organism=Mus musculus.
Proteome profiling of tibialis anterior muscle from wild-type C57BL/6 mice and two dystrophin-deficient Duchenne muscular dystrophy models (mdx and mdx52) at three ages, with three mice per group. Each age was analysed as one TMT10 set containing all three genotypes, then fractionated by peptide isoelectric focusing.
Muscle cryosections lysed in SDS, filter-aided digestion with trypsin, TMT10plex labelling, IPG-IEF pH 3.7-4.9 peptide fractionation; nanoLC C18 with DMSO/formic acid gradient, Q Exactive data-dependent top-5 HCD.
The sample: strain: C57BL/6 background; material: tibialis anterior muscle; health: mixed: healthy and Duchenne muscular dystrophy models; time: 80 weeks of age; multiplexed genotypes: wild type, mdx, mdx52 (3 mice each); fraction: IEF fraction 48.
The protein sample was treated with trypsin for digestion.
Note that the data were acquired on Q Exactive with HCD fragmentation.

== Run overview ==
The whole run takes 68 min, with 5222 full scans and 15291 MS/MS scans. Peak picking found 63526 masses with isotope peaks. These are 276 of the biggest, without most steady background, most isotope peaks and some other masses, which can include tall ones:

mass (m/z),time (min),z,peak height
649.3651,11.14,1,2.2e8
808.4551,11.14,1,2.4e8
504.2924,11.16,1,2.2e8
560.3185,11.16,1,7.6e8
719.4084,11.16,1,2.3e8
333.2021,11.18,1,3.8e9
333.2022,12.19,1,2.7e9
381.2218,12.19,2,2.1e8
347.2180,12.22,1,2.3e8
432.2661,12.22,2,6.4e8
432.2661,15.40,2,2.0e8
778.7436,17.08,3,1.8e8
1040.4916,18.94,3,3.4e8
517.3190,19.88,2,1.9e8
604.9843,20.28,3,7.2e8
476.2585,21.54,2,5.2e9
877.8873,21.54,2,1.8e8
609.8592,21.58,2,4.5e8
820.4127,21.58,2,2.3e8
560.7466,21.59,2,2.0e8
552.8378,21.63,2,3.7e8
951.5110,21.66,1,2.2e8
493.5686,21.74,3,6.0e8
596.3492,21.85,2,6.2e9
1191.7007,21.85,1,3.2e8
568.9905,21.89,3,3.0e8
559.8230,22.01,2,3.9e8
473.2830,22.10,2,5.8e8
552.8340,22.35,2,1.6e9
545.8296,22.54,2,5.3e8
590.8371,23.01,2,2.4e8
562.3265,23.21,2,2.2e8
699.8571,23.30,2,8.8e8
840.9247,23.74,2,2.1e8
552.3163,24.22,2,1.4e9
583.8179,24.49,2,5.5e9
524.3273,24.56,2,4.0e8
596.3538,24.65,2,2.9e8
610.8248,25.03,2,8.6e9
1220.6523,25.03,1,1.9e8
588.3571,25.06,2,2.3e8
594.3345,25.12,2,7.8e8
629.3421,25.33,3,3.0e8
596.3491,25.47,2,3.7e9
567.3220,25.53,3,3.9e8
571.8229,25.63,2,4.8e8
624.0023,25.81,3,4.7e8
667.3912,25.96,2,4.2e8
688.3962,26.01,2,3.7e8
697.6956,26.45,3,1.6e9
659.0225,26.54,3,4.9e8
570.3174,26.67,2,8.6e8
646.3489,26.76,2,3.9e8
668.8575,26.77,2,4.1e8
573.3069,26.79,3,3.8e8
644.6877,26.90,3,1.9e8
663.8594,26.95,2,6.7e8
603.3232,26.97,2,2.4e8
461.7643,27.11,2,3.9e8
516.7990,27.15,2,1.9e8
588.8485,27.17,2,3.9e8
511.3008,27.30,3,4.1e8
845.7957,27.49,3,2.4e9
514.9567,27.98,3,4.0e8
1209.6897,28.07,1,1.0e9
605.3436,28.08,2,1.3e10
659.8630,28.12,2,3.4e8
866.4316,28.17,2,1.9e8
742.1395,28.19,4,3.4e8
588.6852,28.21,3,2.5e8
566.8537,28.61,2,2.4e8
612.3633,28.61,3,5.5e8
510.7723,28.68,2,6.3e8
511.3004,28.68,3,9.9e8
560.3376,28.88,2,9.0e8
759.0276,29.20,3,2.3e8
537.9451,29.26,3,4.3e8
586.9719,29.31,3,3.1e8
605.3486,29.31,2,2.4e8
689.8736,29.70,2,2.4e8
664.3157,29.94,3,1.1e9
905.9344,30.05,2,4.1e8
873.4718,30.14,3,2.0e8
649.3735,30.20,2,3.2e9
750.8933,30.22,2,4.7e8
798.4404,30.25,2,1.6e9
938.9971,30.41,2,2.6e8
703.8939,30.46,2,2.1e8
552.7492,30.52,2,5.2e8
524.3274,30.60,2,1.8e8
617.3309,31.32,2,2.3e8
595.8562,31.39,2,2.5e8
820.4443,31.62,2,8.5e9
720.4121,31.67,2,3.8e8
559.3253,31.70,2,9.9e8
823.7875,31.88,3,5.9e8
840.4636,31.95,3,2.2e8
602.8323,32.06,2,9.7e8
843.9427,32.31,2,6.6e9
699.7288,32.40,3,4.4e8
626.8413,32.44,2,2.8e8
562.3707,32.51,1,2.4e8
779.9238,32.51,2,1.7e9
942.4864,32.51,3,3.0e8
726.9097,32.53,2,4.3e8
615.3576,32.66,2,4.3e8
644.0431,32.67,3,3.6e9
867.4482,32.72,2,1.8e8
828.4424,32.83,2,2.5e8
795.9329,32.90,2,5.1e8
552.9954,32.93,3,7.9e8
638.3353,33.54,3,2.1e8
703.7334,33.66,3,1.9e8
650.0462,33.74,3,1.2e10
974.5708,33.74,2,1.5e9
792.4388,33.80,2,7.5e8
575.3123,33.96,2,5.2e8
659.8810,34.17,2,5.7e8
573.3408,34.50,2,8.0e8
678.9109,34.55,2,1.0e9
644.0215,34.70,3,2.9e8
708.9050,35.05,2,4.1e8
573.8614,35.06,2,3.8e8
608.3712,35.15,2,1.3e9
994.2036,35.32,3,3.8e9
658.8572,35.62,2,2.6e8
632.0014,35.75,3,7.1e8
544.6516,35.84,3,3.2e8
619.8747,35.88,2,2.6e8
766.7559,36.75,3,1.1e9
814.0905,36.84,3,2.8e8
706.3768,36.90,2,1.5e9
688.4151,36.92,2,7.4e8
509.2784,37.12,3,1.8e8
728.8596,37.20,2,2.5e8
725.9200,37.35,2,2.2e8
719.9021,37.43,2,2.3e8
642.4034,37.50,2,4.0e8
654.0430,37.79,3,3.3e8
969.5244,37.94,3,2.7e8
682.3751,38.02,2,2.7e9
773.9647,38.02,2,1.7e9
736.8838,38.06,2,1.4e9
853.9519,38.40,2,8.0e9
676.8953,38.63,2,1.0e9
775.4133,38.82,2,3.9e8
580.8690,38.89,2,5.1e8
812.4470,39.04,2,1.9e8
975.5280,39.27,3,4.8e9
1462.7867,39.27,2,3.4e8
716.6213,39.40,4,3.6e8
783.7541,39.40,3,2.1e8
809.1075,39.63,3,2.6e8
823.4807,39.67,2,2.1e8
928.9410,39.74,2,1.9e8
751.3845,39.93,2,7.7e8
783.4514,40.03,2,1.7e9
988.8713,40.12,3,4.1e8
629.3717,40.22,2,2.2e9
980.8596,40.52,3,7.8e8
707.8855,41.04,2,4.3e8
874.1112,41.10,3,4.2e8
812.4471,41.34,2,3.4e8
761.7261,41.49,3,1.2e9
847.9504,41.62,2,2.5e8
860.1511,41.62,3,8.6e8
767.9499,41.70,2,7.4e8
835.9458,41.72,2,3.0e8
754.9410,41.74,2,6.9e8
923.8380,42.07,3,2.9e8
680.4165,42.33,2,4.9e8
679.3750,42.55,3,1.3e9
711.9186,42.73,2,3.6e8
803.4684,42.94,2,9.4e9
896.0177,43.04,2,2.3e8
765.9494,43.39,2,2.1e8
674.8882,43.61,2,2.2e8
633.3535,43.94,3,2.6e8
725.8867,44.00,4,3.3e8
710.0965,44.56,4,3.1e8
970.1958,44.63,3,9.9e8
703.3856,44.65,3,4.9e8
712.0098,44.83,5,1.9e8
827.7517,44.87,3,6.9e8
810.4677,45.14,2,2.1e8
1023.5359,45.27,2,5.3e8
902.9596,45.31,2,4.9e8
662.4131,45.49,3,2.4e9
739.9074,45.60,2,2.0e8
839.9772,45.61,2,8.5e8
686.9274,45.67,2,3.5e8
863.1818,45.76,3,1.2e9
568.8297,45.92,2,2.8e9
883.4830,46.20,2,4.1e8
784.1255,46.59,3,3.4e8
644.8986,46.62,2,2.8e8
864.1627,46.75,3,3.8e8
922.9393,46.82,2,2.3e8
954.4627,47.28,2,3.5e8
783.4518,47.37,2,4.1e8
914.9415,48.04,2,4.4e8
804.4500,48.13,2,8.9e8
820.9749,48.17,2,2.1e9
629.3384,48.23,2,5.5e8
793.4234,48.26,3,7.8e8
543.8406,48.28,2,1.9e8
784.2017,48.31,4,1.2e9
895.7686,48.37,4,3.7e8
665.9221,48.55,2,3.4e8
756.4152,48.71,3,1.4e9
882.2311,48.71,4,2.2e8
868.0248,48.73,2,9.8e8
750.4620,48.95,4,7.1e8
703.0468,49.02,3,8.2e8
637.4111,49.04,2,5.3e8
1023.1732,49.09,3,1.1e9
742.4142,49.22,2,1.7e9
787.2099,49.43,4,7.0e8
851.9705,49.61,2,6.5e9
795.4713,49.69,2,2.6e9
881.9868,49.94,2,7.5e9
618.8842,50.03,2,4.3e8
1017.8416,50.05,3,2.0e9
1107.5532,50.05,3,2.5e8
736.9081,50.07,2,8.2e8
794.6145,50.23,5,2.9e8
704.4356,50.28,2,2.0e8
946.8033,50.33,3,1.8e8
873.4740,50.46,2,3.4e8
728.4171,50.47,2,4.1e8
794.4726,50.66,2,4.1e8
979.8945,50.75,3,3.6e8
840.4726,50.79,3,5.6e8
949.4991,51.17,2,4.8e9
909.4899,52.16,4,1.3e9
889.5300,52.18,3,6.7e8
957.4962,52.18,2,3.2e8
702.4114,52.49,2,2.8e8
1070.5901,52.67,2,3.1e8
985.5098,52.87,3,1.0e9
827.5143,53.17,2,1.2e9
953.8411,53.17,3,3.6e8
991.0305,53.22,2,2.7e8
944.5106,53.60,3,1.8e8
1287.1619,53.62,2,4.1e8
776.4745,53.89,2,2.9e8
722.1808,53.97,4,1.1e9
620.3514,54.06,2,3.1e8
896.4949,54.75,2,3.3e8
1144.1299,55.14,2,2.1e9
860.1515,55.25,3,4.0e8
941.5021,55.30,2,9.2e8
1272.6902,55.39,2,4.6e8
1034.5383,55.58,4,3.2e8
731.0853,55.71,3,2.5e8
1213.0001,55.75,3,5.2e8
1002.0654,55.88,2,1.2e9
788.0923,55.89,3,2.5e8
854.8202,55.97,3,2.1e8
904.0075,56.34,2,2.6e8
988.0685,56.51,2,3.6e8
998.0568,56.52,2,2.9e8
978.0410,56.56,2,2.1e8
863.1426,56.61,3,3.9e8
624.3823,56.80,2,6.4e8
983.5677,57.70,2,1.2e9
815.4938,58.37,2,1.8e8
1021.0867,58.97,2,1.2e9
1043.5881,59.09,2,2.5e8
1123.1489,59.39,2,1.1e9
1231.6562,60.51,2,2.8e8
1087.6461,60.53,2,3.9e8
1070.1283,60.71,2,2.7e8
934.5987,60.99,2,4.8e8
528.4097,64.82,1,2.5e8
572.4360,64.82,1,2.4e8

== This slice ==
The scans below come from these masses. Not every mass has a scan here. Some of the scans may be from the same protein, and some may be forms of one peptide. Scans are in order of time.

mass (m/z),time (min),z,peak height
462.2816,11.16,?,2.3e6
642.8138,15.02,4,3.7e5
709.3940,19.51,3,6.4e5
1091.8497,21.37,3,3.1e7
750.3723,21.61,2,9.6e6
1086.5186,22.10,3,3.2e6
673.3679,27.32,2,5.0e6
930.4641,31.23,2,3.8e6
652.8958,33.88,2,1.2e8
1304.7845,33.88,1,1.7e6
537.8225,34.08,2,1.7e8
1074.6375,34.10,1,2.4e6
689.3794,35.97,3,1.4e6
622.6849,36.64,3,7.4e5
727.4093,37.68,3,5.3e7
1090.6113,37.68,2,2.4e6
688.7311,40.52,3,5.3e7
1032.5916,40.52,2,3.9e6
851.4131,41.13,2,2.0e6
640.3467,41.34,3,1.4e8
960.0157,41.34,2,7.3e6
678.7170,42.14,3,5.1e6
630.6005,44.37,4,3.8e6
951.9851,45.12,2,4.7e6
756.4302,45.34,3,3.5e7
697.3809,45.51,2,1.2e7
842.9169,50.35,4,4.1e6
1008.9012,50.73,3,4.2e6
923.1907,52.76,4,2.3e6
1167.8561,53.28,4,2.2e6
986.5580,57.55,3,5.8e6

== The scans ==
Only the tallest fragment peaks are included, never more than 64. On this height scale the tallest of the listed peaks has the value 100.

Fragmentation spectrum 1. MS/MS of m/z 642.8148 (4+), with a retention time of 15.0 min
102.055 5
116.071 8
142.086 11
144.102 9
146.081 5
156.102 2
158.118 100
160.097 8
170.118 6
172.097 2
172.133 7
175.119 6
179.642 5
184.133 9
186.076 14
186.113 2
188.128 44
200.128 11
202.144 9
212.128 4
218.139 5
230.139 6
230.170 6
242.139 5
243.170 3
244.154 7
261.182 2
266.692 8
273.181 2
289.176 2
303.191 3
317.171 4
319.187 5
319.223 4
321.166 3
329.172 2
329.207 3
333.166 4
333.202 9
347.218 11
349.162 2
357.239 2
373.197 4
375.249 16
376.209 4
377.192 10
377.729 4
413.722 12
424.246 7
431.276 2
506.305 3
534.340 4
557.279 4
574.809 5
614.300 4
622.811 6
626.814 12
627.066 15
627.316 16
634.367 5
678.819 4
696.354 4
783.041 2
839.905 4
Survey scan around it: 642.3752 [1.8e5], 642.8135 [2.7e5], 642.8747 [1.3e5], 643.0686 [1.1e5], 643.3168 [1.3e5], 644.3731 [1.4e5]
Annotation: 102.055 -> imm E; 175.119 -> y1; 230.170 -> cleaved tag; 266.692 -> y2²⁺; 424.246 -> y5²⁺; 574.809 -> y8²⁺; 626.814 -> prec-CH4SO⁴⁺; 627.066 -> prec-CH4SO⁴⁺ 13C; 627.316 -> prec-CH4SO⁴⁺ 13C2; 696.354 -> y10²⁺; 839.905 -> y13²⁺
Hits:
#1 [TMT6plex]-RM[Oxidation]QNDSAENETAEGEEK[TMT6plex]R | 0.90
From: Caldesmon 1 (Cald1, E9QA15)

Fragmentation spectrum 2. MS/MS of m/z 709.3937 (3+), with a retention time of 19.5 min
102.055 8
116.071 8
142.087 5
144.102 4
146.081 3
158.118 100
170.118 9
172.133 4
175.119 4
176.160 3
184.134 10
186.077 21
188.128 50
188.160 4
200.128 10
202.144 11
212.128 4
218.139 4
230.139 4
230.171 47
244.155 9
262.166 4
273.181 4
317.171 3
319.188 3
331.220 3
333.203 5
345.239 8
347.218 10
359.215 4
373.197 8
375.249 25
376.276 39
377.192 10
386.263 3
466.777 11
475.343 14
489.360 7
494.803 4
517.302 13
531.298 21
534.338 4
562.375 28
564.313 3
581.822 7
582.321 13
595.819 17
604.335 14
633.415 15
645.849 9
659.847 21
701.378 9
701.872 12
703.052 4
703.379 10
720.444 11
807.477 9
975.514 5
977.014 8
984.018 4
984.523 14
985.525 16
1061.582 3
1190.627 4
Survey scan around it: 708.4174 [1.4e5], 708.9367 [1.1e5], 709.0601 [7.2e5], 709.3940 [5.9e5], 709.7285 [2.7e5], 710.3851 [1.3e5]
Annotation: -
Hits: none found

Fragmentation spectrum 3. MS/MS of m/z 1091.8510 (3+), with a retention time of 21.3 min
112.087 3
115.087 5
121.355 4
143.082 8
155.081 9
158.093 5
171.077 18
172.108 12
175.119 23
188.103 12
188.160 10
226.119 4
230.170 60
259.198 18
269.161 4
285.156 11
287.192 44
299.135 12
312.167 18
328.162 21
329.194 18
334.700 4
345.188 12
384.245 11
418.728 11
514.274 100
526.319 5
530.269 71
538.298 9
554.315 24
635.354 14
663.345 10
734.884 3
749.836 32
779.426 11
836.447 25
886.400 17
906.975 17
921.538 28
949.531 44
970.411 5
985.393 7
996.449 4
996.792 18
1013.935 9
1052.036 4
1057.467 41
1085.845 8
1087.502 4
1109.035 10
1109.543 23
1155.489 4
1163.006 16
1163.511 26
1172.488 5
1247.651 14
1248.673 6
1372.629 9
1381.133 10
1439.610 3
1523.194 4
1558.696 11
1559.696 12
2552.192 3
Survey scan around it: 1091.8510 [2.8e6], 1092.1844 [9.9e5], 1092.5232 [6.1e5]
Annotation: 112.087 -> imm R-NH3; 143.082 -> internal-P[Oxidation]G-CO; 155.081 -> internal-GP; 158.093 -> y1-NH3; 171.077 -> internal-P[Oxidation]G; 175.119 -> y1; 226.119 -> internal-PQ; 230.170 -> cleaved tag; 259.198 -> a1; 287.192 -> b1; 299.135 -> internal-P[Oxidation]GQ; 328.162 -> y3-NH3; 345.188 -> y3; 384.245 -> b2; 526.319 -> a4; 530.269 -> y5; 554.315 -> b4; 749.836 -> y15²⁺; 779.426 -> b6; 836.447 -> b7; 886.400 -> y9; 921.538 -> a8; 949.531 -> b8; 996.449 -> y31³⁺; 1057.467 -> y11; 1085.845 -> prec-H2O³⁺; 1109.035 -> b21²⁺; 1109.543 -> b21²⁺ 13C; 1163.006 -> y24²⁺; 1163.511 -> y24²⁺ 13C; 1172.488 -> y12; 1247.651 -> b11; 1372.629 -> b27²⁺
Hits:
#1 [TMT6plex]-GPP[Oxidation]GPQGLP[Oxidation]GQP[Oxidation]GTAGEP[Oxidation]GRDGNPGSDGQP[Oxidation]GR | 0.25
#2 [TMT6plex]-GPP[Oxidation]GPQGLP[Oxidation]GQP[Oxidation]GTAGEP[Oxidation]GRDGNP[Oxidation]GSDGQPGR | 0.10
Too few site-determining ions to place the modification firmly.
From: Collagen alpha-1(III) chain (Col3a1, P08121), if the peptide is right

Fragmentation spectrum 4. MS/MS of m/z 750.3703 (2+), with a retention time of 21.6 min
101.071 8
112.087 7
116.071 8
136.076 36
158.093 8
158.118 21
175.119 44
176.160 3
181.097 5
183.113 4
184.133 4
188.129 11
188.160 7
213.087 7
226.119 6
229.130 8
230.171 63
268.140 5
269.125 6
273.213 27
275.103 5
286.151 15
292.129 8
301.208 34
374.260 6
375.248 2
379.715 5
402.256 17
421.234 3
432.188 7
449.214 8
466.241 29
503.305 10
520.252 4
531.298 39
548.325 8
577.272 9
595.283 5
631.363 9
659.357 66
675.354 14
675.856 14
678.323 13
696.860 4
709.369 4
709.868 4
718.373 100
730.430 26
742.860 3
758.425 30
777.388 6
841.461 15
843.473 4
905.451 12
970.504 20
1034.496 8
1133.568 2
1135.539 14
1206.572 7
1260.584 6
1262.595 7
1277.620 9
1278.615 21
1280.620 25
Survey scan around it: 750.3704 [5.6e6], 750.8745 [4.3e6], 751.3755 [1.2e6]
Annotation: 101.071 -> imm Q; 112.087 -> imm R-NH3; 136.076 -> imm Y; 158.093 -> y1-NH3; 175.119 -> y1; 230.171 -> cleaved tag; 273.213 -> a1; 286.151 -> y2-NH3; 292.129 -> internal-YQ; 301.208 -> b1; 374.260 -> a2; 402.256 -> b2; 449.214 -> y3-NH3; 466.241 -> y3; 503.305 -> a3; 531.298 -> b3; 577.272 -> y4-H2O; 595.283 -> y4; 631.363 -> a4; 659.357 -> b4; 678.323 -> y5-CH4SO; 718.373 -> prec-CH4SO²⁺; 730.430 -> a5; 758.425 -> b5; 777.388 -> y6-CH4SO; 841.461 -> b6-CH4SO; 905.451 -> y7-CH4SO; 970.504 -> b7-CH4SO; 1034.496 -> b7; 1133.568 -> b8-CH4SO; 1135.539 -> y9-CH4SO
Hits:
#1 [TMT6plex]-ATEQVM[Oxidation]EYQR | 0.99
From: DnaJ homolog subfamily C member 28 (Dnajc28, Q8VCE1)

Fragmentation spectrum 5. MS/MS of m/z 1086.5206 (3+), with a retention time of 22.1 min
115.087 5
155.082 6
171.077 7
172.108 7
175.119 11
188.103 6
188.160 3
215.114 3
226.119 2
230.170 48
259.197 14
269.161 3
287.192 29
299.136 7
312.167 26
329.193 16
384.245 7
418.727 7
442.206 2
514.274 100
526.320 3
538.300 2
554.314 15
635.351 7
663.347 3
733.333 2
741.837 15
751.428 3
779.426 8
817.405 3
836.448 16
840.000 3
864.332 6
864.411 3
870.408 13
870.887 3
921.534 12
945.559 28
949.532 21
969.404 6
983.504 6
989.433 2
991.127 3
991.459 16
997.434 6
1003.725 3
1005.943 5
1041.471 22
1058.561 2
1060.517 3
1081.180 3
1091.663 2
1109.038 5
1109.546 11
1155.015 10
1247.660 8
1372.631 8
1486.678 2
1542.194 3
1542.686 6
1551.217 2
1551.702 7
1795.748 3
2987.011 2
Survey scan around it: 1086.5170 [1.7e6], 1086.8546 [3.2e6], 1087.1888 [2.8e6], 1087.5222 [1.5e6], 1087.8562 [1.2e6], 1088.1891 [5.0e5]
Annotation: 155.082 -> internal-GP; 171.077 -> internal-P[Oxidation]G; 175.119 -> y1; 215.114 -> y2-NH3; 226.119 -> internal-PQ; 230.170 -> cleaved tag; 259.197 -> a1; 287.192 -> b1; 299.136 -> internal-P[Oxidation]GQ; 312.167 -> y3-NH3; 329.193 -> y3; 384.245 -> b2; 442.206 -> internal-P[Oxidation]GRD; 514.274 -> y5; 526.320 -> a4; 554.314 -> b4; 741.837 -> y15²⁺; 751.428 -> a6; 779.426 -> b6; 836.448 -> b7; 870.408 -> y9; 921.534 -> a8; 949.532 -> b8; 991.127 -> y31³⁺; 997.434 -> y21-NH3²⁺; 1005.943 -> y21²⁺; 1041.471 -> y11; 1109.038 -> b21²⁺; 1109.546 -> b21²⁺ 13C; 1155.015 -> y24²⁺; 1247.660 -> b11; 1372.631 -> b27²⁺
Hits:
#1 [TMT6plex]-GPP[Oxidation]GPQGLP[Oxidation]GQP[Oxidation]GTAGEP[Oxidation]GRDGNPGSDGQPGR | 0.40
From: Collagen alpha-1(III) chain (Col3a1, P08121), if the peptide is right

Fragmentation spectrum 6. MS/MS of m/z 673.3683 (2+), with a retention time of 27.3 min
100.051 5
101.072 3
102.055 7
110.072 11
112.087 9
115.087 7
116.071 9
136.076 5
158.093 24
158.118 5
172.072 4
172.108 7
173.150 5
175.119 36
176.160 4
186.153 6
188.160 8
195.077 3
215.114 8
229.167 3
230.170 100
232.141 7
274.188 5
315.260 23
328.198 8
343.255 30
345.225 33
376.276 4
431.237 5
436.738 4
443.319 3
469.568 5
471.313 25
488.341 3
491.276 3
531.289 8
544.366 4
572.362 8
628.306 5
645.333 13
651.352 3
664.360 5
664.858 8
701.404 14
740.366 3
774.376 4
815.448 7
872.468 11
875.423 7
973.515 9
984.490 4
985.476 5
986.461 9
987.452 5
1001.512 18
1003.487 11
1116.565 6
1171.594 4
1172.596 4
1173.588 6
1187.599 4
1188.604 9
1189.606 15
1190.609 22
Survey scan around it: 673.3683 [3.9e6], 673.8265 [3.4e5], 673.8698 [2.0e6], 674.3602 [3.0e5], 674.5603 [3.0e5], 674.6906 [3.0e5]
Annotation: 101.072 -> imm Q; 102.055 -> imm E; 112.087 -> imm R-NH3; 158.093 -> y1-NH3; 172.072 -> internal-NG; 175.119 -> y1; 215.114 -> y2-NH3; 230.170 -> cleaved tag; 232.141 -> y2; 315.260 -> a1; 328.198 -> y3-NH3; 343.255 -> b1; 345.225 -> y3; 443.319 -> a2; 471.313 -> b2; 531.289 -> y5; 544.366 -> a3; 572.362 -> b3; 628.306 -> y6-NH3; 645.333 -> y6; 664.360 -> prec-H2O²⁺; 664.858 -> prec-NH3²⁺; 701.404 -> b4; 774.376 -> y7; 815.448 -> b5; 872.468 -> b6; 875.423 -> y8; 973.515 -> a7; 984.490 -> b7-NH3; 985.476 -> y9-H2O; 986.461 -> y9-NH3; 1001.512 -> b7; 1003.487 -> y9
Hits:
#1 [TMT6plex]-LQTENGELGR | 0.99
From: Myosin-7B (Myh7b, A2AQP0)

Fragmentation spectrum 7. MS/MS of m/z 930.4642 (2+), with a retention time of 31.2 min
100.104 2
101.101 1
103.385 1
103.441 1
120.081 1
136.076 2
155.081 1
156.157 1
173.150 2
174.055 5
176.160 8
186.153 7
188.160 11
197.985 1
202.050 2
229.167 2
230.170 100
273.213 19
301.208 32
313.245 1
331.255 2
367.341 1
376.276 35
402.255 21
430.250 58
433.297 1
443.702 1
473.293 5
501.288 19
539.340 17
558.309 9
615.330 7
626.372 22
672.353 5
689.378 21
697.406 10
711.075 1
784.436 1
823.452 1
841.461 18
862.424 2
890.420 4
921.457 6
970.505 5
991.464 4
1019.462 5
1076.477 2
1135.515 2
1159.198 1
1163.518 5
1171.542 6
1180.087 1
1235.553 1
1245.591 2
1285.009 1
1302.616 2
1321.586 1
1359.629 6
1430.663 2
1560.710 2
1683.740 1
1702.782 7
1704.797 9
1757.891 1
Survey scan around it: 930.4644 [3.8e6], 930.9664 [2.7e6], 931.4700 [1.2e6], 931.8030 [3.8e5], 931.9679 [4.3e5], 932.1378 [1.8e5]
Annotation: 136.076 -> imm Y; 230.170 -> cleaved tag; 273.213 -> a1; 301.208 -> b1; 376.276 -> y1; 402.255 -> a2; 430.250 -> b2; 473.293 -> a3; 501.288 -> b3; 539.340 -> y2; 558.309 -> b4; 615.330 -> b5; 626.372 -> y3; 672.353 -> b6; 697.406 -> y4; 784.436 -> y5; 823.452 -> y6-H2O; 841.461 -> y6; 862.424 -> a7; 890.420 -> b7; 921.457 -> prec-H2O²⁺; 970.505 -> y7; 991.464 -> a8; 1019.462 -> b8; 1076.477 -> b9; 1135.515 -> a10; 1163.518 -> b10; 1171.542 -> y8-NH3; 1245.591 -> y9; 1302.616 -> y10; 1321.586 -> b12; 1359.629 -> y11; 1430.663 -> y12
Hits:
#1 [TMT6plex]-AEAGGGW[Dioxidation]EGSASYK[TMT6plex] | 0.90
From: WW domain-binding protein 2 (Wbp2, P97765)

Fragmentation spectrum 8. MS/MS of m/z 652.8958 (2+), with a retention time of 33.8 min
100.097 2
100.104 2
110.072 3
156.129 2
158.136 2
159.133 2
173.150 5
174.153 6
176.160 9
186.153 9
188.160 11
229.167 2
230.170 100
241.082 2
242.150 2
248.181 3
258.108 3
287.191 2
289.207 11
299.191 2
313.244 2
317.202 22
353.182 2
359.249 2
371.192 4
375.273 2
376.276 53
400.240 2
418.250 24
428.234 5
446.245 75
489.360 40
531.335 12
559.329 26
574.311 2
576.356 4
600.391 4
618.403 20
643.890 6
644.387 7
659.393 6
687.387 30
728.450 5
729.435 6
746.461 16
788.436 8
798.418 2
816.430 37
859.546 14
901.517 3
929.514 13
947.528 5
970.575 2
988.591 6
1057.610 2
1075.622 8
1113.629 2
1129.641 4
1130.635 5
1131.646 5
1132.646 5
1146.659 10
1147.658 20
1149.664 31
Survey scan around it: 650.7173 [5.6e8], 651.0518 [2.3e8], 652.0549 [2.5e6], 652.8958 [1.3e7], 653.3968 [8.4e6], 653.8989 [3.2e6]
Annotation: 230.170 -> cleaved tag; 242.150 -> internal-IQ; 258.108 -> internal-QE; 289.207 -> a1; 317.202 -> b1; 353.182 -> internal-EIQ-H2O; 359.249 -> y1-NH3; 371.192 -> internal-EIQ; 376.276 -> y1; 418.250 -> a2; 428.234 -> b2-H2O; 446.245 -> b2; 489.360 -> y2; 531.335 -> a3; 559.329 -> b3; 600.391 -> y3-H2O; 618.403 -> y3; 643.890 -> prec-H2O²⁺; 644.387 -> prec-NH3²⁺; 659.393 -> a4; 687.387 -> b4; 728.450 -> y4-H2O; 729.435 -> y4-NH3; 746.461 -> y4; 788.436 -> a5; 798.418 -> b5-H2O; 816.430 -> b5; 859.546 -> y5; 901.517 -> a6; 929.514 -> b6; 970.575 -> y6-H2O; 988.591 -> y6
Hits:
#1 [TMT6plex]-SEIQELK[TMT6plex] | 0.99
From: Xin actin-binding repeat-containing protein 1 (Xirp1, O70373)

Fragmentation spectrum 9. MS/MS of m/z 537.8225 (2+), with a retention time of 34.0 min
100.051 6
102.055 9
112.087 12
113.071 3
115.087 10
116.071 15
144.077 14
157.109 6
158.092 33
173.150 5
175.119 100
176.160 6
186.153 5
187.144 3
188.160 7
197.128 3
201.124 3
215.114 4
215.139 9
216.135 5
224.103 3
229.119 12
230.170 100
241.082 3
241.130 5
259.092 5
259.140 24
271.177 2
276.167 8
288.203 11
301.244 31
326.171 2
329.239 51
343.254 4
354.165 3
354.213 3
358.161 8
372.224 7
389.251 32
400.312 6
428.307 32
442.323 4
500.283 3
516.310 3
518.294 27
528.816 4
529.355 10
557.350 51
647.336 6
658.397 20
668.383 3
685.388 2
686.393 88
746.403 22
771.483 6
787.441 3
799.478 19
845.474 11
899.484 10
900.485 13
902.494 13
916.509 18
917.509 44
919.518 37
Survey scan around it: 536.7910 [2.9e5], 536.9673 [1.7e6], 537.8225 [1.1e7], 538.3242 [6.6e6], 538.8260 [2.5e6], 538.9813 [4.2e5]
Annotation: 102.055 -> imm E; 112.087 -> imm R-NH3; 157.109 -> y1-H2O; 158.092 -> y1-NH3; 175.119 -> y1; 187.144 -> internal-LT-CO; 197.128 -> internal-LT-H2O; 201.124 -> internal-VE-CO; 215.139 -> internal-LT; 229.119 -> internal-VE; 230.170 -> cleaved tag; 241.082 -> internal-EE-H2O; 259.092 -> internal-EE; 259.140 -> y2-NH3; 276.167 -> y2; 301.244 -> a1; 329.239 -> b1; 358.161 -> internal-VEE; 372.224 -> y3-NH3; 389.251 -> y3; 400.312 -> a2; 428.307 -> b2; 500.283 -> y4-H2O; 518.294 -> y4; 528.816 -> prec-H2O²⁺; 529.355 -> a3; 557.350 -> b3; 647.336 -> y5; 658.397 -> a4; 668.383 -> b4-H2O; 686.393 -> b4; 746.403 -> y6; 771.483 -> a5; 799.478 -> b5
Hits:
#1 [TMT6plex]-VVEELTR | 0.99
From: DNA damage-binding protein 1 (Ddb1, Q3U1J4) (or a close relative)

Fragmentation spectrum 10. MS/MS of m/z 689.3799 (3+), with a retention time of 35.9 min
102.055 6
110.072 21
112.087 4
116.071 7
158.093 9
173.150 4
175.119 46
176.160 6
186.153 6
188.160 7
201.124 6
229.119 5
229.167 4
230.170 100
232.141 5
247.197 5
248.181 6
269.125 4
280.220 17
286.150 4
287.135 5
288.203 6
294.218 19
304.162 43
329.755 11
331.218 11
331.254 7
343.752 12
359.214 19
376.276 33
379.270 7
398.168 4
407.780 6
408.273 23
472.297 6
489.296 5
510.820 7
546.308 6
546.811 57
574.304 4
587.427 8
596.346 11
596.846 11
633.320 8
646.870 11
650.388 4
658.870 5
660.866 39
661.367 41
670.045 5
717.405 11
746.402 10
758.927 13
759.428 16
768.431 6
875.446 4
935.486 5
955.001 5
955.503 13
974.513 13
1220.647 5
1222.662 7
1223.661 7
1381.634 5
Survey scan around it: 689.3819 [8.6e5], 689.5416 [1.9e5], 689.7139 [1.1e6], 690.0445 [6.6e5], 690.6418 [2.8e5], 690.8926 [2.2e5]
Annotation: 102.055 -> imm E; 112.087 -> imm R-NH3; 158.093 -> y1-NH3; 175.119 -> y1; 201.124 -> internal-TV; 229.119 -> internal-VE; 230.170 -> cleaved tag; 286.150 -> y2-H2O; 287.135 -> y2-NH3; 294.218 -> b1²⁺; 304.162 -> y2; 343.752 -> b2²⁺; 379.270 -> b3²⁺; 407.780 -> b4²⁺; 489.296 -> b5²⁺; 546.811 -> b6²⁺; 587.427 -> b1; 596.346 -> b7²⁺; 596.846 -> b7²⁺ 13C; 633.320 -> y5; 660.866 -> b8²⁺; 661.367 -> b8²⁺ 13C; 717.405 -> b9²⁺; 746.402 -> y6; 758.927 -> b10-H2O²⁺; 759.428 -> b10-H2O²⁺ 13C; 875.446 -> y7; 974.513 -> y8
Hits:
#1 [TMT6plex]-K[TMT6plex]VAGM[Dioxidation]DVELTVEER | 0.90
From: 14-3-3 protein epsilon (Ywhae, P62259)

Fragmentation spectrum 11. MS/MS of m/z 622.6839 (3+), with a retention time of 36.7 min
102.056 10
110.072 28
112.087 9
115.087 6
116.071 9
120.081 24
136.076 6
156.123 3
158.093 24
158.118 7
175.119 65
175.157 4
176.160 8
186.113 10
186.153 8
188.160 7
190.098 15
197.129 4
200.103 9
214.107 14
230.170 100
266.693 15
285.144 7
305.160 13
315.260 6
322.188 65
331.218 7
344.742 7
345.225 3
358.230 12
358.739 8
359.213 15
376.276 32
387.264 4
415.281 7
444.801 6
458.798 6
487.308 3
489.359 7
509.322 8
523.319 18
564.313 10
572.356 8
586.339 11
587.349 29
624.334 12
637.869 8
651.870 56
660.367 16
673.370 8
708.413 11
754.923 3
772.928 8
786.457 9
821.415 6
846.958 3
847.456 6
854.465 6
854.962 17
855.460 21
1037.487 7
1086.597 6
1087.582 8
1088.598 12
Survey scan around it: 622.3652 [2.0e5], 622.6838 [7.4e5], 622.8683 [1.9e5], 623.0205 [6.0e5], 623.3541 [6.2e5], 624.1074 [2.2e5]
Annotation: 102.056 -> imm E; 112.087 -> imm R-NH3; 120.081 -> imm F; 158.093 -> y1-NH3; 175.119 -> y1; 230.170 -> cleaved tag; 305.160 -> y2-NH3; 322.188 -> y2; 331.218 -> a1; 358.739 -> b2²⁺; 359.213 -> b1; 415.281 -> b3²⁺; 458.798 -> b4²⁺; 523.319 -> b5²⁺; 564.313 -> y4; 587.349 -> b6²⁺; 651.870 -> b7²⁺; 708.413 -> b8²⁺; 772.928 -> b9²⁺; 821.415 -> y6; 1037.487 -> y8
Hits:
#1 [TMT6plex]-EK[TMT6plex]LSEQELEFR | 0.99
From: MICOS complex subunit Mic60 (Immt, Q8CAQ8)

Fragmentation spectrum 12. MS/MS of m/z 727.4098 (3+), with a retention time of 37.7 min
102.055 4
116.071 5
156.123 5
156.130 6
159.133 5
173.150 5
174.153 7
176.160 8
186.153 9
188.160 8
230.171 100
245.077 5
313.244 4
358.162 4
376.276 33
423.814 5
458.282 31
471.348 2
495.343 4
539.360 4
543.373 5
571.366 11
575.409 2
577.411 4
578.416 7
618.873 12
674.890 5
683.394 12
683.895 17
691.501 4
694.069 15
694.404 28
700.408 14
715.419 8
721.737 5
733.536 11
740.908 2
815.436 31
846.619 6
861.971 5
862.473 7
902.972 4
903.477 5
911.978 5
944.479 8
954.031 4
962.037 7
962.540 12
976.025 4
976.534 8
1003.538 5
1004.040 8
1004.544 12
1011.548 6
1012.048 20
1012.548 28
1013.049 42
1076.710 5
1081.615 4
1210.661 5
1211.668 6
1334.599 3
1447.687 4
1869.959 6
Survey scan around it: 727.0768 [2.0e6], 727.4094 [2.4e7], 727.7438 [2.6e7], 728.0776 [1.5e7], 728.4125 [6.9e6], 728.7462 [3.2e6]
Annotation: 102.055 -> imm E; 230.171 -> cleaved tag; 358.162 -> internal-LED; 376.276 -> y1; 423.814 -> y3²⁺; 458.282 -> b1; 543.373 -> a2; 571.366 -> b2; 618.873 -> y6²⁺; 683.394 -> y7²⁺; 683.895 -> y7²⁺ 13C; 700.408 -> b3; 721.737 -> prec-NH3³⁺; 733.536 -> y2; 740.908 -> y8²⁺; 815.436 -> b4; 846.619 -> y3; 861.971 -> y10²⁺; 862.473 -> y10²⁺ 13C; 902.972 -> b10²⁺; 903.477 -> b10²⁺ 13C; 944.479 -> b5; 1076.710 -> y5; 1334.599 -> b8; 1447.687 -> b9
Hits:
#1 [TMT6plex]-K[Succinyl]LEDEC[Carbamidomethyl]TELK[TMT6plex]K[TMT6plex] | 0.90
From: Myosin-7B (Myh7b, A2AQP0)

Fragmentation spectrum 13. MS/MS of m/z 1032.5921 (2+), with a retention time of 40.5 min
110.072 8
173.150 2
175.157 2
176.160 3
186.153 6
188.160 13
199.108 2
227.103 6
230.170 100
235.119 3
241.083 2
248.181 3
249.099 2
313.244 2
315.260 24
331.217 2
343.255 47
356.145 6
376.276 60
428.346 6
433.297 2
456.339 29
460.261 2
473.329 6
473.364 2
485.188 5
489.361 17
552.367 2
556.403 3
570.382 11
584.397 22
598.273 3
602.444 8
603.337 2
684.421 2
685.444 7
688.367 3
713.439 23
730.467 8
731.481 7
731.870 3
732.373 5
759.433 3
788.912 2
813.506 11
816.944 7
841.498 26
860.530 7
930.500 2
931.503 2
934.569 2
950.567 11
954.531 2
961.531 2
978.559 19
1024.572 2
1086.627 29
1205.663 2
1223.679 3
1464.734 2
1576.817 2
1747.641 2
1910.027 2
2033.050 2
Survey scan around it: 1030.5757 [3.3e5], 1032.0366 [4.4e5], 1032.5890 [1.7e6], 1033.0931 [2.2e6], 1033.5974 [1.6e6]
Annotation: 110.072 -> imm H; 199.108 -> internal-PE-CO; 227.103 -> internal-PE; 230.170 -> cleaved tag; 235.119 -> internal-HP; 315.260 -> a1; 343.255 -> b1; 356.145 -> internal-PEE; 376.276 -> y1; 428.346 -> a2; 456.339 -> b2; 485.188 -> internal-PEEE; 489.361 -> y2; 556.403 -> a3; 584.397 -> b3; 598.273 -> internal-PEEEL; 602.444 -> y3; 603.337 -> y8-H2O²⁺; 685.444 -> a4; 713.439 -> b4; 731.481 -> y4; 731.870 -> b10²⁺; 813.506 -> a5; 841.498 -> b5; 860.530 -> y5; 950.567 -> a6; 961.531 -> b6-NH3; 978.559 -> b6; 1086.627 -> y7; 1205.663 -> y8-H2O; 1223.679 -> y8
Hits:
#1 [TMT6plex]-LIQEQHPEEELIK[TMT6plex] | 0.99
From: Spectrin alpha chain, non-erythrocytic 1 (Sptan1, P16546)

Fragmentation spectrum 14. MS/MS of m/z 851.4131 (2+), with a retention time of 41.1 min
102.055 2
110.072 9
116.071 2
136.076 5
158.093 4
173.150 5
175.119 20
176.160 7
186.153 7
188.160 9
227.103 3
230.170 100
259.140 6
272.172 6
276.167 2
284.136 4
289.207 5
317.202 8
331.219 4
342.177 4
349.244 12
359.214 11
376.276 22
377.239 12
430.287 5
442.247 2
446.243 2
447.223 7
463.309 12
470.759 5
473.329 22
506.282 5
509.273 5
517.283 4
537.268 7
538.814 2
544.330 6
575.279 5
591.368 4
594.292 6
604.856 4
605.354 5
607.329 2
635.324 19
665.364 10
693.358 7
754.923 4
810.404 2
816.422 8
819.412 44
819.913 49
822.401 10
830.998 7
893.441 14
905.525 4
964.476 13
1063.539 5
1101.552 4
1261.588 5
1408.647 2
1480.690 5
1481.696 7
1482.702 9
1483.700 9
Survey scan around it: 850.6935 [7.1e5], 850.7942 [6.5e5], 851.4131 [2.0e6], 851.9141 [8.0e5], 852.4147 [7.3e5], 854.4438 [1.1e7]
Annotation: 102.055 -> imm E; 158.093 -> y1-NH3; 175.119 -> y1; 230.170 -> cleaved tag; 259.140 -> y2-NH3; 276.167 -> y2; 349.244 -> a1; 377.239 -> b1; 509.273 -> a2; 537.268 -> b2; 575.279 -> y5-CH4SO; 594.292 -> b3; 665.364 -> a4; 693.358 -> b4; 816.422 -> y8-CH4SO; 819.412 -> prec-CH4SO²⁺; 819.913 -> prec-CH4SO²⁺ 13C; 822.401 -> b5; 893.441 -> b6; 964.476 -> b7; 1063.539 -> b8; 1101.552 -> y11-CH4SO; 1261.588 -> y12-CH4SO; 1408.647 -> b11-H2O
Hits:
#1 [TMT6plex]-FC[Carbamidomethyl]GVEAAVSEM[Oxidation]TR | 0.99
From: Phosphoserine phosphatase (Psph, Q99LS3)

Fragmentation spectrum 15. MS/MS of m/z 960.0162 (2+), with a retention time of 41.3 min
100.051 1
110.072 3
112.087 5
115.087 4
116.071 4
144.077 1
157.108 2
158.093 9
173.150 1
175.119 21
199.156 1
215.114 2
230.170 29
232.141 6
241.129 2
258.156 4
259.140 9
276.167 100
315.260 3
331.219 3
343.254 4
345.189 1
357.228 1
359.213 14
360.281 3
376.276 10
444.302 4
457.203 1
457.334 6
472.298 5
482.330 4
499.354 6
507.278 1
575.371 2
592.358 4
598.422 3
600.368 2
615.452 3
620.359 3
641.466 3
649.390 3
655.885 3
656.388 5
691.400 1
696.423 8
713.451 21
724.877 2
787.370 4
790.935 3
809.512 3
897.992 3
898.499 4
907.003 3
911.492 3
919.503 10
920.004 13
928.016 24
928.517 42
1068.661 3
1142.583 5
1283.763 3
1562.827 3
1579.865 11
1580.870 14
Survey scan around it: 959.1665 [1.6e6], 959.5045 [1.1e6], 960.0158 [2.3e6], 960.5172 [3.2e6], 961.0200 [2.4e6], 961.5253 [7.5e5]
Annotation: 112.087 -> imm R-NH3; 157.108 -> y1-H2O; 158.093 -> y1-NH3; 175.119 -> y1; 230.170 -> cleaved tag; 258.156 -> y2-H2O; 259.140 -> y2-NH3; 276.167 -> y2; 315.260 -> a1; 343.254 -> b1; 482.330 -> b2-NH3; 499.354 -> b2; 598.422 -> b3; 655.885 -> b9²⁺; 656.388 -> b9²⁺ 13C; 691.400 -> b10²⁺; 696.423 -> b4-NH3; 713.451 -> b4; 787.370 -> y7-CH4SO; 809.512 -> b5-NH3; 928.016 -> prec-CH4SO²⁺; 928.517 -> prec-CH4SO²⁺ 13C; 1068.661 -> b7; 1142.583 -> y10-CH4SO; 1579.865 -> b12-CH4SO; 1580.870 -> b12-CH4SO 13C
Hits:
#1 [TMT6plex]-IRVDILENQAM[Oxidation]DTR | 0.99
From: Glutathione S-transferase Mu 2 (Gstm2, P15626)

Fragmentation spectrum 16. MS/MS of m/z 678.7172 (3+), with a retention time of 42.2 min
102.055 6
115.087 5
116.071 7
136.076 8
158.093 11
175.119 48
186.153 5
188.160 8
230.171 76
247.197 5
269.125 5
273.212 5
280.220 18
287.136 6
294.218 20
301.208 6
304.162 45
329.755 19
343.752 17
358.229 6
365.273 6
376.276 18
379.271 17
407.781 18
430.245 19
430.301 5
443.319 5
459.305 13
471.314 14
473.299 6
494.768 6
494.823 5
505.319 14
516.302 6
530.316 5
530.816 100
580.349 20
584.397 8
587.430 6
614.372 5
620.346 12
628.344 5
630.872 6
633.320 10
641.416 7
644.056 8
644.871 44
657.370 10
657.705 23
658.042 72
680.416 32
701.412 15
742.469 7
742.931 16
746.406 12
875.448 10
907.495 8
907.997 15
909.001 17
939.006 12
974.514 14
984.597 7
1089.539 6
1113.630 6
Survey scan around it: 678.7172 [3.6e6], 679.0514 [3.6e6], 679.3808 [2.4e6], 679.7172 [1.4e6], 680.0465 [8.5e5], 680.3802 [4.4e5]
Compared with scan 10, the neutral mass is about 31.99 Da lighter. The peaks in common include that scan's b3²⁺, b4²⁺, y1, y2, y5, y6, y7 and y8. Shifted by that mass, divided by the ion's charge: that scan's b5²⁺ to 473.299, b6²⁺ to 530.816, b7²⁺ to 580.349, b8²⁺ to 644.871, b9²⁺ to 701.412.
Annotation: 102.055 -> imm E; 158.093 -> y1-NH3; 175.119 -> y1; 230.171 -> cleaved tag; 287.136 -> y2-NH3; 294.218 -> b1²⁺; 304.162 -> y2; 343.752 -> b2²⁺; 379.271 -> b3²⁺; 407.781 -> b4²⁺; 473.299 -> b5²⁺; 530.816 -> b6²⁺; 580.349 -> b7²⁺; 587.430 -> b1; 633.320 -> y5; 644.871 -> b8²⁺; 701.412 -> b9²⁺; 742.931 -> b10-H2O²⁺; 746.406 -> y6; 875.448 -> y7; 974.514 -> y8; 1089.539 -> y9
Hits:
#1 [TMT6plex]-K[TMT6plex]VAGMDVELTVEER | 0.99
From: 14-3-3 protein epsilon (Ywhae, P62259)
Likely also present: [TMT6plex]-AGLLGTLEEM[Oxidation]RDEK[TMT6plex] (3+), giving 358.229 -> b2; 376.276 -> y1; 471.314 -> b3; 505.319 -> y2; 584.397 -> b4; 620.346 -> y3; 641.416 -> b5; 742.469 -> b6; 984.597 -> b8; 1113.630 -> b9

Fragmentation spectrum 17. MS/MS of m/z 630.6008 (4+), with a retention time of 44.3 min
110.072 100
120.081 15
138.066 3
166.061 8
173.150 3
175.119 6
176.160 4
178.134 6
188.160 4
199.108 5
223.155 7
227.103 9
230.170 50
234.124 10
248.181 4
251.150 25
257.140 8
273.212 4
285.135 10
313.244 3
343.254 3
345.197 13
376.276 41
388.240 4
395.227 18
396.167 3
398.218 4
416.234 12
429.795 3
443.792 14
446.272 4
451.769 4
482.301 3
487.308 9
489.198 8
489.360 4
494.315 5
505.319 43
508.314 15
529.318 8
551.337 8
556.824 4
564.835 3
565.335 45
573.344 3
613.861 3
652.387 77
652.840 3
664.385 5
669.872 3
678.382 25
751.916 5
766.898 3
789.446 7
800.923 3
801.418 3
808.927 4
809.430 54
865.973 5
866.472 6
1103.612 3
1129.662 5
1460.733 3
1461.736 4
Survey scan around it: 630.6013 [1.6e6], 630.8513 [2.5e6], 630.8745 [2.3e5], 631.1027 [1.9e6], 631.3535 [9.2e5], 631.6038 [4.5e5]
Annotation: 110.072 -> imm H; 120.081 -> imm F; 199.108 -> internal-PE-CO; 223.155 -> internal-LH-CO; 227.103 -> internal-PE; 230.170 -> cleaved tag; 251.150 -> internal-LH; 257.140 -> internal-HF-CO; 285.135 -> internal-HF; 345.197 -> b1; 376.276 -> y1; 388.240 -> a2; 395.227 -> y4²⁺; 398.218 -> internal-LHF; 416.234 -> b2; 443.792 -> b4²⁺; 451.769 -> y5²⁺; 487.308 -> y2-H2O; 489.198 -> internal-PEFD; 505.319 -> y2; 508.314 -> b5²⁺; 529.318 -> b3; 556.824 -> b6-NH3²⁺; 565.335 -> b6²⁺; 613.861 -> b7²⁺; 652.387 -> y3; 669.872 -> b8-NH3²⁺; 678.382 -> b8²⁺; 751.916 -> b9²⁺; 789.446 -> y4; 800.923 -> b10-NH3²⁺; 801.418 -> b10-NH3²⁺ 13C; 809.430 -> b10²⁺; 865.973 -> b11²⁺; 866.472 -> b11²⁺ 13C; 1129.662 -> b6
Hits:
#1 [TMT6plex]-DAIK[TMT6plex]ENPEFDLHFEK[TMT6plex] | 0.99
From: Exocyst complex component 1 (Exoc1, Q8R3S6)

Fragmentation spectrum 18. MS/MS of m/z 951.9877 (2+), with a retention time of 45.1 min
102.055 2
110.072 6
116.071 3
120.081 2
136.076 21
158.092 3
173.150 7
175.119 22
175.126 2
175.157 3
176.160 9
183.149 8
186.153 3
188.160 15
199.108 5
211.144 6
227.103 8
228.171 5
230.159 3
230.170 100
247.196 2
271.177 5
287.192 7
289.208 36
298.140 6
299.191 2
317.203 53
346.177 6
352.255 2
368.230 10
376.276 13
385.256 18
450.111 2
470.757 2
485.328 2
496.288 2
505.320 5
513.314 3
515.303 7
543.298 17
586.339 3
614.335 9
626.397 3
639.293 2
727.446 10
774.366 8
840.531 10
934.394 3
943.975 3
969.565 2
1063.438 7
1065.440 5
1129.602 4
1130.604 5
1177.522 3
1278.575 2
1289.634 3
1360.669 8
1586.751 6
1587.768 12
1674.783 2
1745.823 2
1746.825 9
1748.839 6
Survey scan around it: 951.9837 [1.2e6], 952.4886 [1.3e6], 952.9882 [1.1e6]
Annotation: 102.055 -> imm E; 158.092 -> y1-NH3; 175.119 -> y1; 183.149 -> internal-PL-CO; 199.108 -> internal-PE-CO; 211.144 -> internal-PL; 227.103 -> internal-PE; 230.170 -> cleaved tag; 271.177 -> y2-NH3; 289.208 -> a1; 298.140 -> internal-PEA; 317.203 -> b1; 368.230 -> y3-NH3; 385.256 -> y3; 450.111 -> internal-C[Carbamidomethyl]C[Carbamidomethyl]E; 496.288 -> y4-NH3; 513.314 -> y4; 515.303 -> a3; 543.298 -> b3; 586.339 -> a4; 614.335 -> b4; 626.397 -> y5; 727.446 -> y6; 774.366 -> b5; 840.531 -> y7; 934.394 -> b6; 969.565 -> y8; 1063.438 -> b7; 1129.602 -> y9; 1130.604 -> y9 13C; 1289.634 -> y10; 1360.669 -> y11
Hits:
#1 [TMT6plex]-SPEAC[Carbamidomethyl]C[Carbamidomethyl]ELTLQPLR | 0.99
From: Uroporphyrinogen decarboxylase (Urod, P70697)

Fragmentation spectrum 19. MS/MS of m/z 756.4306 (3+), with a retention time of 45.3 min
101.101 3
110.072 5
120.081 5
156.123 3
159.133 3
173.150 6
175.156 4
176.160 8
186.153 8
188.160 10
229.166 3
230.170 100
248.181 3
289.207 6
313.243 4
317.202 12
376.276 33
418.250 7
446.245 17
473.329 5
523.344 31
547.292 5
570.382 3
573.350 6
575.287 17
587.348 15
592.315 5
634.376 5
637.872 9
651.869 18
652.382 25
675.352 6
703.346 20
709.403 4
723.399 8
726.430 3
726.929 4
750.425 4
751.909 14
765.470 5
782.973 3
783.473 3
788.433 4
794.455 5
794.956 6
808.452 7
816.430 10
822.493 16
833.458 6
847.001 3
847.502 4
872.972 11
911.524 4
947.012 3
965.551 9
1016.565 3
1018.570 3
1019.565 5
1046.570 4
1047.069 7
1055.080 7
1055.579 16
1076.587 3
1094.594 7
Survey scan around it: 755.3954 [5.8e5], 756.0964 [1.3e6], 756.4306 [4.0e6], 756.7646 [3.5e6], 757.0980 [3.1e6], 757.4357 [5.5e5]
Annotation: 120.081 -> imm F; 230.170 -> cleaved tag; 289.207 -> a1; 317.202 -> b1; 376.276 -> y1; 418.250 -> a2; 446.245 -> b2; 523.344 -> y2; 547.292 -> a3; 575.287 -> b3; 587.348 -> b6²⁺; 634.376 -> y3-H2O; 651.869 -> b7²⁺; 652.382 -> y3; 675.352 -> a4; 703.346 -> b4; 723.399 -> b8²⁺; 726.430 -> y8²⁺; 726.929 -> y8²⁺ 13C; 750.425 -> prec-H2O³⁺; 751.909 -> b9²⁺; 765.470 -> y4; 782.973 -> y9²⁺; 783.473 -> y9²⁺ 13C; 788.433 -> a5; 808.452 -> b10²⁺; 816.430 -> b5; 822.493 -> y5; 847.001 -> y10²⁺; 847.502 -> y10²⁺ 13C; 872.972 -> b11²⁺; 911.524 -> y11²⁺; 965.551 -> y6; 1076.587 -> y7-H2O; 1094.594 -> y7
Hits:
#1 [TMT6plex]-SEEQLK[TMT6plex]EE[Methyl]GIEFK[TMT6plex] | 0.90
From: Dihydrolipoyl dehydrogenase, mitochondrial (Dld, O08749)

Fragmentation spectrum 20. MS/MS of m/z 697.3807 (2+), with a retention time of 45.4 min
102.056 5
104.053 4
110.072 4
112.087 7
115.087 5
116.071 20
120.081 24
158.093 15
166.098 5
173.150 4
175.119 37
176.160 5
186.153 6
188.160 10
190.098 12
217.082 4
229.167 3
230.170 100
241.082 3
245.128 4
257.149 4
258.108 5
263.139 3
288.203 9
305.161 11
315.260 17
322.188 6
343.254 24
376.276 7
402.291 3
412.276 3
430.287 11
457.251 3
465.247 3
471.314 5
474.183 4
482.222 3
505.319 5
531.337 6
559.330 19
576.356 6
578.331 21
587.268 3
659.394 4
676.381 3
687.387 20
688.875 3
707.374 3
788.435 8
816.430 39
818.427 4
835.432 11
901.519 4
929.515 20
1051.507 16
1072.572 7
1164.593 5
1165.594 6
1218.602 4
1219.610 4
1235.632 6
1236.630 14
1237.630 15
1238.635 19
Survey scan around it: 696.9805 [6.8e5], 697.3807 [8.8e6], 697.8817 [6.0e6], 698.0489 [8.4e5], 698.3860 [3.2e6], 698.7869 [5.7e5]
Annotation: 102.056 -> imm E; 112.087 -> imm R-NH3; 120.081 -> imm F; 158.093 -> y1-NH3; 175.119 -> y1; 217.082 -> internal-SE; 230.170 -> cleaved tag; 257.149 -> internal-LE[Methyl]; 258.108 -> internal-EQ; 305.161 -> y2-NH3; 315.260 -> a1; 322.188 -> y2; 343.254 -> b1; 402.291 -> a2; 412.276 -> b2-H2O; 430.287 -> b2; 465.247 -> y3; 474.183 -> internal-SEQE; 531.337 -> a3; 559.330 -> b3; 578.331 -> y4; 659.394 -> a4; 687.387 -> b4; 707.374 -> y5; 788.435 -> a5; 816.430 -> b5; 835.432 -> y6; 901.519 -> a6; 929.515 -> b6; 1051.507 -> y8; 1072.572 -> b7
Hits:
#1 [TMT6plex]-LSEQELE[Methyl]FR | 0.90
From: MICOS complex subunit Mic60 (Immt, Q8CAQ8)

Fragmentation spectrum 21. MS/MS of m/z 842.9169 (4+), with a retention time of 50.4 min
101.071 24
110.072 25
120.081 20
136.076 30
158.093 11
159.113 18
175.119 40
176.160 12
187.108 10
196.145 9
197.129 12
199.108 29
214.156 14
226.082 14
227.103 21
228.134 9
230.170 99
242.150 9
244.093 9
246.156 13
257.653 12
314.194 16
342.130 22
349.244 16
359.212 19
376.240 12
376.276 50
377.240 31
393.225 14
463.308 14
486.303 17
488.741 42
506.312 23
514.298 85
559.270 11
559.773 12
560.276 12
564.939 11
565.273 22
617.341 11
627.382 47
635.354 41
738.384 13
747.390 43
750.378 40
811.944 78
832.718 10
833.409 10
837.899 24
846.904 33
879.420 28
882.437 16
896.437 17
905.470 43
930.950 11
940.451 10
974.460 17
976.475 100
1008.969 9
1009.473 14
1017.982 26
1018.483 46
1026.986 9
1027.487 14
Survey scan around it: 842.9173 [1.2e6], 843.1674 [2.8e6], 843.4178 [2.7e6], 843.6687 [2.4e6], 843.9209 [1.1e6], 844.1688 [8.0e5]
Annotation: 101.071 -> imm Q; 110.072 -> imm H; 120.081 -> imm F; 136.076 -> imm Y; 158.093 -> y1-NH3; 159.113 -> internal-SV-CO; 175.119 -> y1; 187.108 -> internal-SV; 199.108 -> internal-PE-CO; 214.156 -> internal-QL-CO; 227.103 -> internal-PE; 228.134 -> internal-VQ; 230.170 -> cleaved tag; 242.150 -> internal-QL; 246.156 -> y2; 257.653 -> b2²⁺; 314.194 -> b3²⁺; 342.130 -> internal-PED; 349.244 -> a1; 377.240 -> b1; 393.225 -> y3; 486.303 -> a2; 488.741 -> y8²⁺; 506.312 -> y4; 514.298 -> b2; 564.939 -> b12³⁺; 565.273 -> b12³⁺ 13C; 617.341 -> y5-H2O; 627.382 -> b3; 635.354 -> y5; 750.378 -> y6; 837.899 -> b12-H2O²⁺; 846.904 -> b12²⁺; 879.420 -> y7; 882.437 -> y16²⁺; 896.437 -> b13²⁺; 905.470 -> b5; 930.950 -> b14-H2O²⁺; 974.460 -> b15-H2O²⁺; 976.475 -> y8; 1017.982 -> b16-H2O²⁺; 1018.483 -> b16-H2O²⁺ 13C; 1026.986 -> b16²⁺; 1027.487 -> b16²⁺ 13C
Hits:
#1 [TMT6plex]-FHIYN[Deamidated]GTRPC[Carbamidomethyl]ESVSSSVQLPEDELFAR | 0.90
From: Ubiquitin carboxyl-terminal hydrolase 9X (Usp9x, P70398)

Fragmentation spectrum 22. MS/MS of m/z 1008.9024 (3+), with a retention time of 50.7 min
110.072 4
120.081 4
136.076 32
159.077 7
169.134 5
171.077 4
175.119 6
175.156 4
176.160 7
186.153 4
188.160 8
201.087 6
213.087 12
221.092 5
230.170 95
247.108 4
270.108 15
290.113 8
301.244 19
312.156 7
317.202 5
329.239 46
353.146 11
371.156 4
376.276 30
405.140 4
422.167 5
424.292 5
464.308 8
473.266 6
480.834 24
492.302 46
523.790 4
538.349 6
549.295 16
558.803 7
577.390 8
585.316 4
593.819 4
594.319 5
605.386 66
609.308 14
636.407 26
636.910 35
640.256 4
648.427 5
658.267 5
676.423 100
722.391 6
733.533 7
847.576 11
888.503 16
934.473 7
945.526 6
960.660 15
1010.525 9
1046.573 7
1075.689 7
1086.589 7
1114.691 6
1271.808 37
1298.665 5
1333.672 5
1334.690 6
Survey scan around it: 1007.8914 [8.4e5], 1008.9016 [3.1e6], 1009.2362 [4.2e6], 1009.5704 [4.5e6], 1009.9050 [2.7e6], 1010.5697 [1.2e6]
Annotation: 136.076 -> imm Y; 159.077 -> internal-GT; 201.087 -> internal-AE; 213.087 -> internal-PD; 221.092 -> internal-YG; 230.170 -> cleaved tag; 270.108 -> internal-PDG; 301.244 -> a1; 312.156 -> internal-PVD; 329.239 -> b1; 371.156 -> internal-PDGT; 376.276 -> y1; 424.292 -> y3²⁺; 464.308 -> a2; 480.834 -> y4²⁺; 492.302 -> b2; 538.349 -> y5²⁺; 577.390 -> a3; 605.386 -> b3; 636.407 -> y7²⁺; 636.910 -> y7²⁺ 13C; 648.427 -> a4; 676.423 -> b4; 733.533 -> y2; 847.576 -> y3; 888.503 -> b6; 945.526 -> b7; 960.660 -> y4; 1046.573 -> b8; 1075.689 -> y5; 1271.808 -> y7; 1333.672 -> b11
Hits:
#1 [TMT6plex]-VYLAPDGTSAEYGSIPVDINK[TMT6plex]K[TMT6plex] | 0.99
From: Plexin-B2 (Plxnb2, B2RXS4)

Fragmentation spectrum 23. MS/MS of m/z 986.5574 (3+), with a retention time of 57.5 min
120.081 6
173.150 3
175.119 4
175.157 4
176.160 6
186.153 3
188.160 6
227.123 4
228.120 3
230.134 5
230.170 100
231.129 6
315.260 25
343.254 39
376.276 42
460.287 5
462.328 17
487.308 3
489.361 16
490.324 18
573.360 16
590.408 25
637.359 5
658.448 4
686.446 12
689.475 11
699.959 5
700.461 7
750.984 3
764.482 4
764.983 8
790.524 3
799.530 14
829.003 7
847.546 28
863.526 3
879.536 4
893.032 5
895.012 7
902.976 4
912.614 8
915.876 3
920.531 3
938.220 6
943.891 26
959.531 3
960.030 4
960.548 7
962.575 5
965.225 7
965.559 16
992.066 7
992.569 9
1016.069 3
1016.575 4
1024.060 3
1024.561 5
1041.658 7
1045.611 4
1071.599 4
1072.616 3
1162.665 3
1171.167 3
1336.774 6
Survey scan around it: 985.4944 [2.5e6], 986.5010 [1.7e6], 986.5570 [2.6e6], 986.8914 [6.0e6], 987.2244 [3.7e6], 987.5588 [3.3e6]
Annotation: 120.081 -> imm F; 230.170 -> cleaved tag; 315.260 -> a1; 343.254 -> b1; 376.276 -> y1; 462.328 -> a2; 489.361 -> y2; 490.324 -> b2; 573.360 -> b3-CH4SO; 590.408 -> y3; 637.359 -> b3; 686.446 -> b4-CH4SO; 689.475 -> y4; 790.524 -> y5; 799.530 -> b5-CH4SO; 847.546 -> y6; 863.526 -> b5; 912.614 -> b6-CH4SO; 962.575 -> y7; 965.225 -> prec-CH4SO³⁺; 965.559 -> prec-CH4SO³⁺ 13C; 1041.658 -> b7-CH4SO; 1045.611 -> y8-CH4SO
Hits:
#1 [TMT6plex]-LFM[Oxidation]LLLEK[TMT6plex]EEQM[Oxidation]DGTVTLK[TMT6plex] | 0.98
From: DNA damage-binding protein 1 (Ddb1, Q3U1J4)

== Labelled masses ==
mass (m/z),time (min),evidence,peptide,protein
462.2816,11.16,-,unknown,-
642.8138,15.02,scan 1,[TMT6plex]-RM[Oxidation]QNDSAENETAEGEEK[TMT6plex]R,Cald1
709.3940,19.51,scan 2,unknown,-
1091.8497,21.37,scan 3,[TMT6plex]-GPP[Oxidation]GPQGLP[Oxidation]GQP[Oxidation]GTAGEP[Oxidation]GRDGNPGSDGQP[Oxidation]GR (only a guess),"Col3a1, if the peptide is right"
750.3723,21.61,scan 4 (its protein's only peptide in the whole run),[TMT6plex]-ATEQVM[Oxidation]EYQR,Dnajc28 (rests on one peptide)
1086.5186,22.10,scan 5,[TMT6plex]-GPP[Oxidation]GPQGLP[Oxidation]GQP[Oxidation]GTAGEP[Oxidation]GRDGNPGSDGQPGR (only a guess),"Col3a1, if the peptide is right"
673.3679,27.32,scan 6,[TMT6plex]-LQTENGELGR,Myh7b
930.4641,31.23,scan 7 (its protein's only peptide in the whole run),[TMT6plex]-AEAGGGW[Dioxidation]EGSASYK[TMT6plex],Wbp2 (rests on one peptide)
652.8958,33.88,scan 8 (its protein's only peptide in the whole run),[TMT6plex]-SEIQELK[TMT6plex],Xirp1 (rests on one peptide)
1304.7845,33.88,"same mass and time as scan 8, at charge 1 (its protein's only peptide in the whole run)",[TMT6plex]-SEIQELK[TMT6plex],Xirp1 (rests on one peptide)
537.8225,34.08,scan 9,[TMT6plex]-VVEELTR,Ddb1 (or a close relative)
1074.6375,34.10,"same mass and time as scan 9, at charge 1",[TMT6plex]-VVEELTR,Ddb1 (or a close relative)
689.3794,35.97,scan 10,[TMT6plex]-K[TMT6plex]VAGM[Dioxidation]DVELTVEER,Ywhae
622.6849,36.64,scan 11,[TMT6plex]-EK[TMT6plex]LSEQELEFR,Immt
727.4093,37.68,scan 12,[TMT6plex]-K[Succinyl]LEDEC[Carbamidomethyl]TELK[TMT6plex]K[TMT6plex],Myh7b
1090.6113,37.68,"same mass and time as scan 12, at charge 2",[TMT6plex]-K[Succinyl]LEDEC[Carbamidomethyl]TELK[TMT6plex]K[TMT6plex],Myh7b
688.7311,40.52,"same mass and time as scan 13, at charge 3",[TMT6plex]-LIQEQHPEEELIK[TMT6plex],Sptan1
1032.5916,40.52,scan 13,[TMT6plex]-LIQEQHPEEELIK[TMT6plex],Sptan1
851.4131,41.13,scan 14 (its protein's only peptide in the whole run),[TMT6plex]-FC[Carbamidomethyl]GVEAAVSEM[Oxidation]TR,Psph (rests on one peptide)
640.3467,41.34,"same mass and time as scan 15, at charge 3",[TMT6plex]-IRVDILENQAM[Oxidation]DTR,Gstm2
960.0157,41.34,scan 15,[TMT6plex]-IRVDILENQAM[Oxidation]DTR,Gstm2
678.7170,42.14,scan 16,[TMT6plex]-K[TMT6plex]VAGMDVELTVEER,Ywhae
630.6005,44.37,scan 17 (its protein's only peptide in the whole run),[TMT6plex]-DAIK[TMT6plex]ENPEFDLHFEK[TMT6plex],Exoc1 (rests on one peptide)
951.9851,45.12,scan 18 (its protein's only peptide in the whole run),[TMT6plex]-SPEAC[Carbamidomethyl]C[Carbamidomethyl]ELTLQPLR,Urod (rests on one peptide)
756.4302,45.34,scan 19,[TMT6plex]-SEEQLK[TMT6plex]EE[Methyl]GIEFK[TMT6plex],Dld
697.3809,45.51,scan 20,[TMT6plex]-LSEQELE[Methyl]FR,Immt
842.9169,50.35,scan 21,[TMT6plex]-FHIYN[Deamidated]GTRPC[Carbamidomethyl]ESVSSSVQLPEDELFAR,Usp9x
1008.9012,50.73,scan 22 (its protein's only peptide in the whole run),[TMT6plex]-VYLAPDGTSAEYGSIPVDINK[TMT6plex]K[TMT6plex],Plxnb2 (rests on one peptide)
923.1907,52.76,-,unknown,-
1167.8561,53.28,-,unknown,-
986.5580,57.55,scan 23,[TMT6plex]-LFM[Oxidation]LLLEK[TMT6plex]EEQM[Oxidation]DGTVTLK[TMT6plex],Ddb1

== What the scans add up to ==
- Scans 6 and 12: 2 peptides of Myosin-7B (Myh7b, A2AQP0). These scans cover residues 949-959 and 1287-1296 of its 1941 residues.
- Scans 9 and 23: 2 peptides of DNA damage-binding protein 1 (Ddb1, Q3U1J4). These scans cover residues 280-298 and 1132-1138 of its 1140 residues. 1 of the peptides could also come from a close relative.
- Scans 11 and 20: 2 peptides of MICOS complex subunit Mic60 (Immt, Q8CAQ8). These scans cover residues 514-524 of its 757 residues.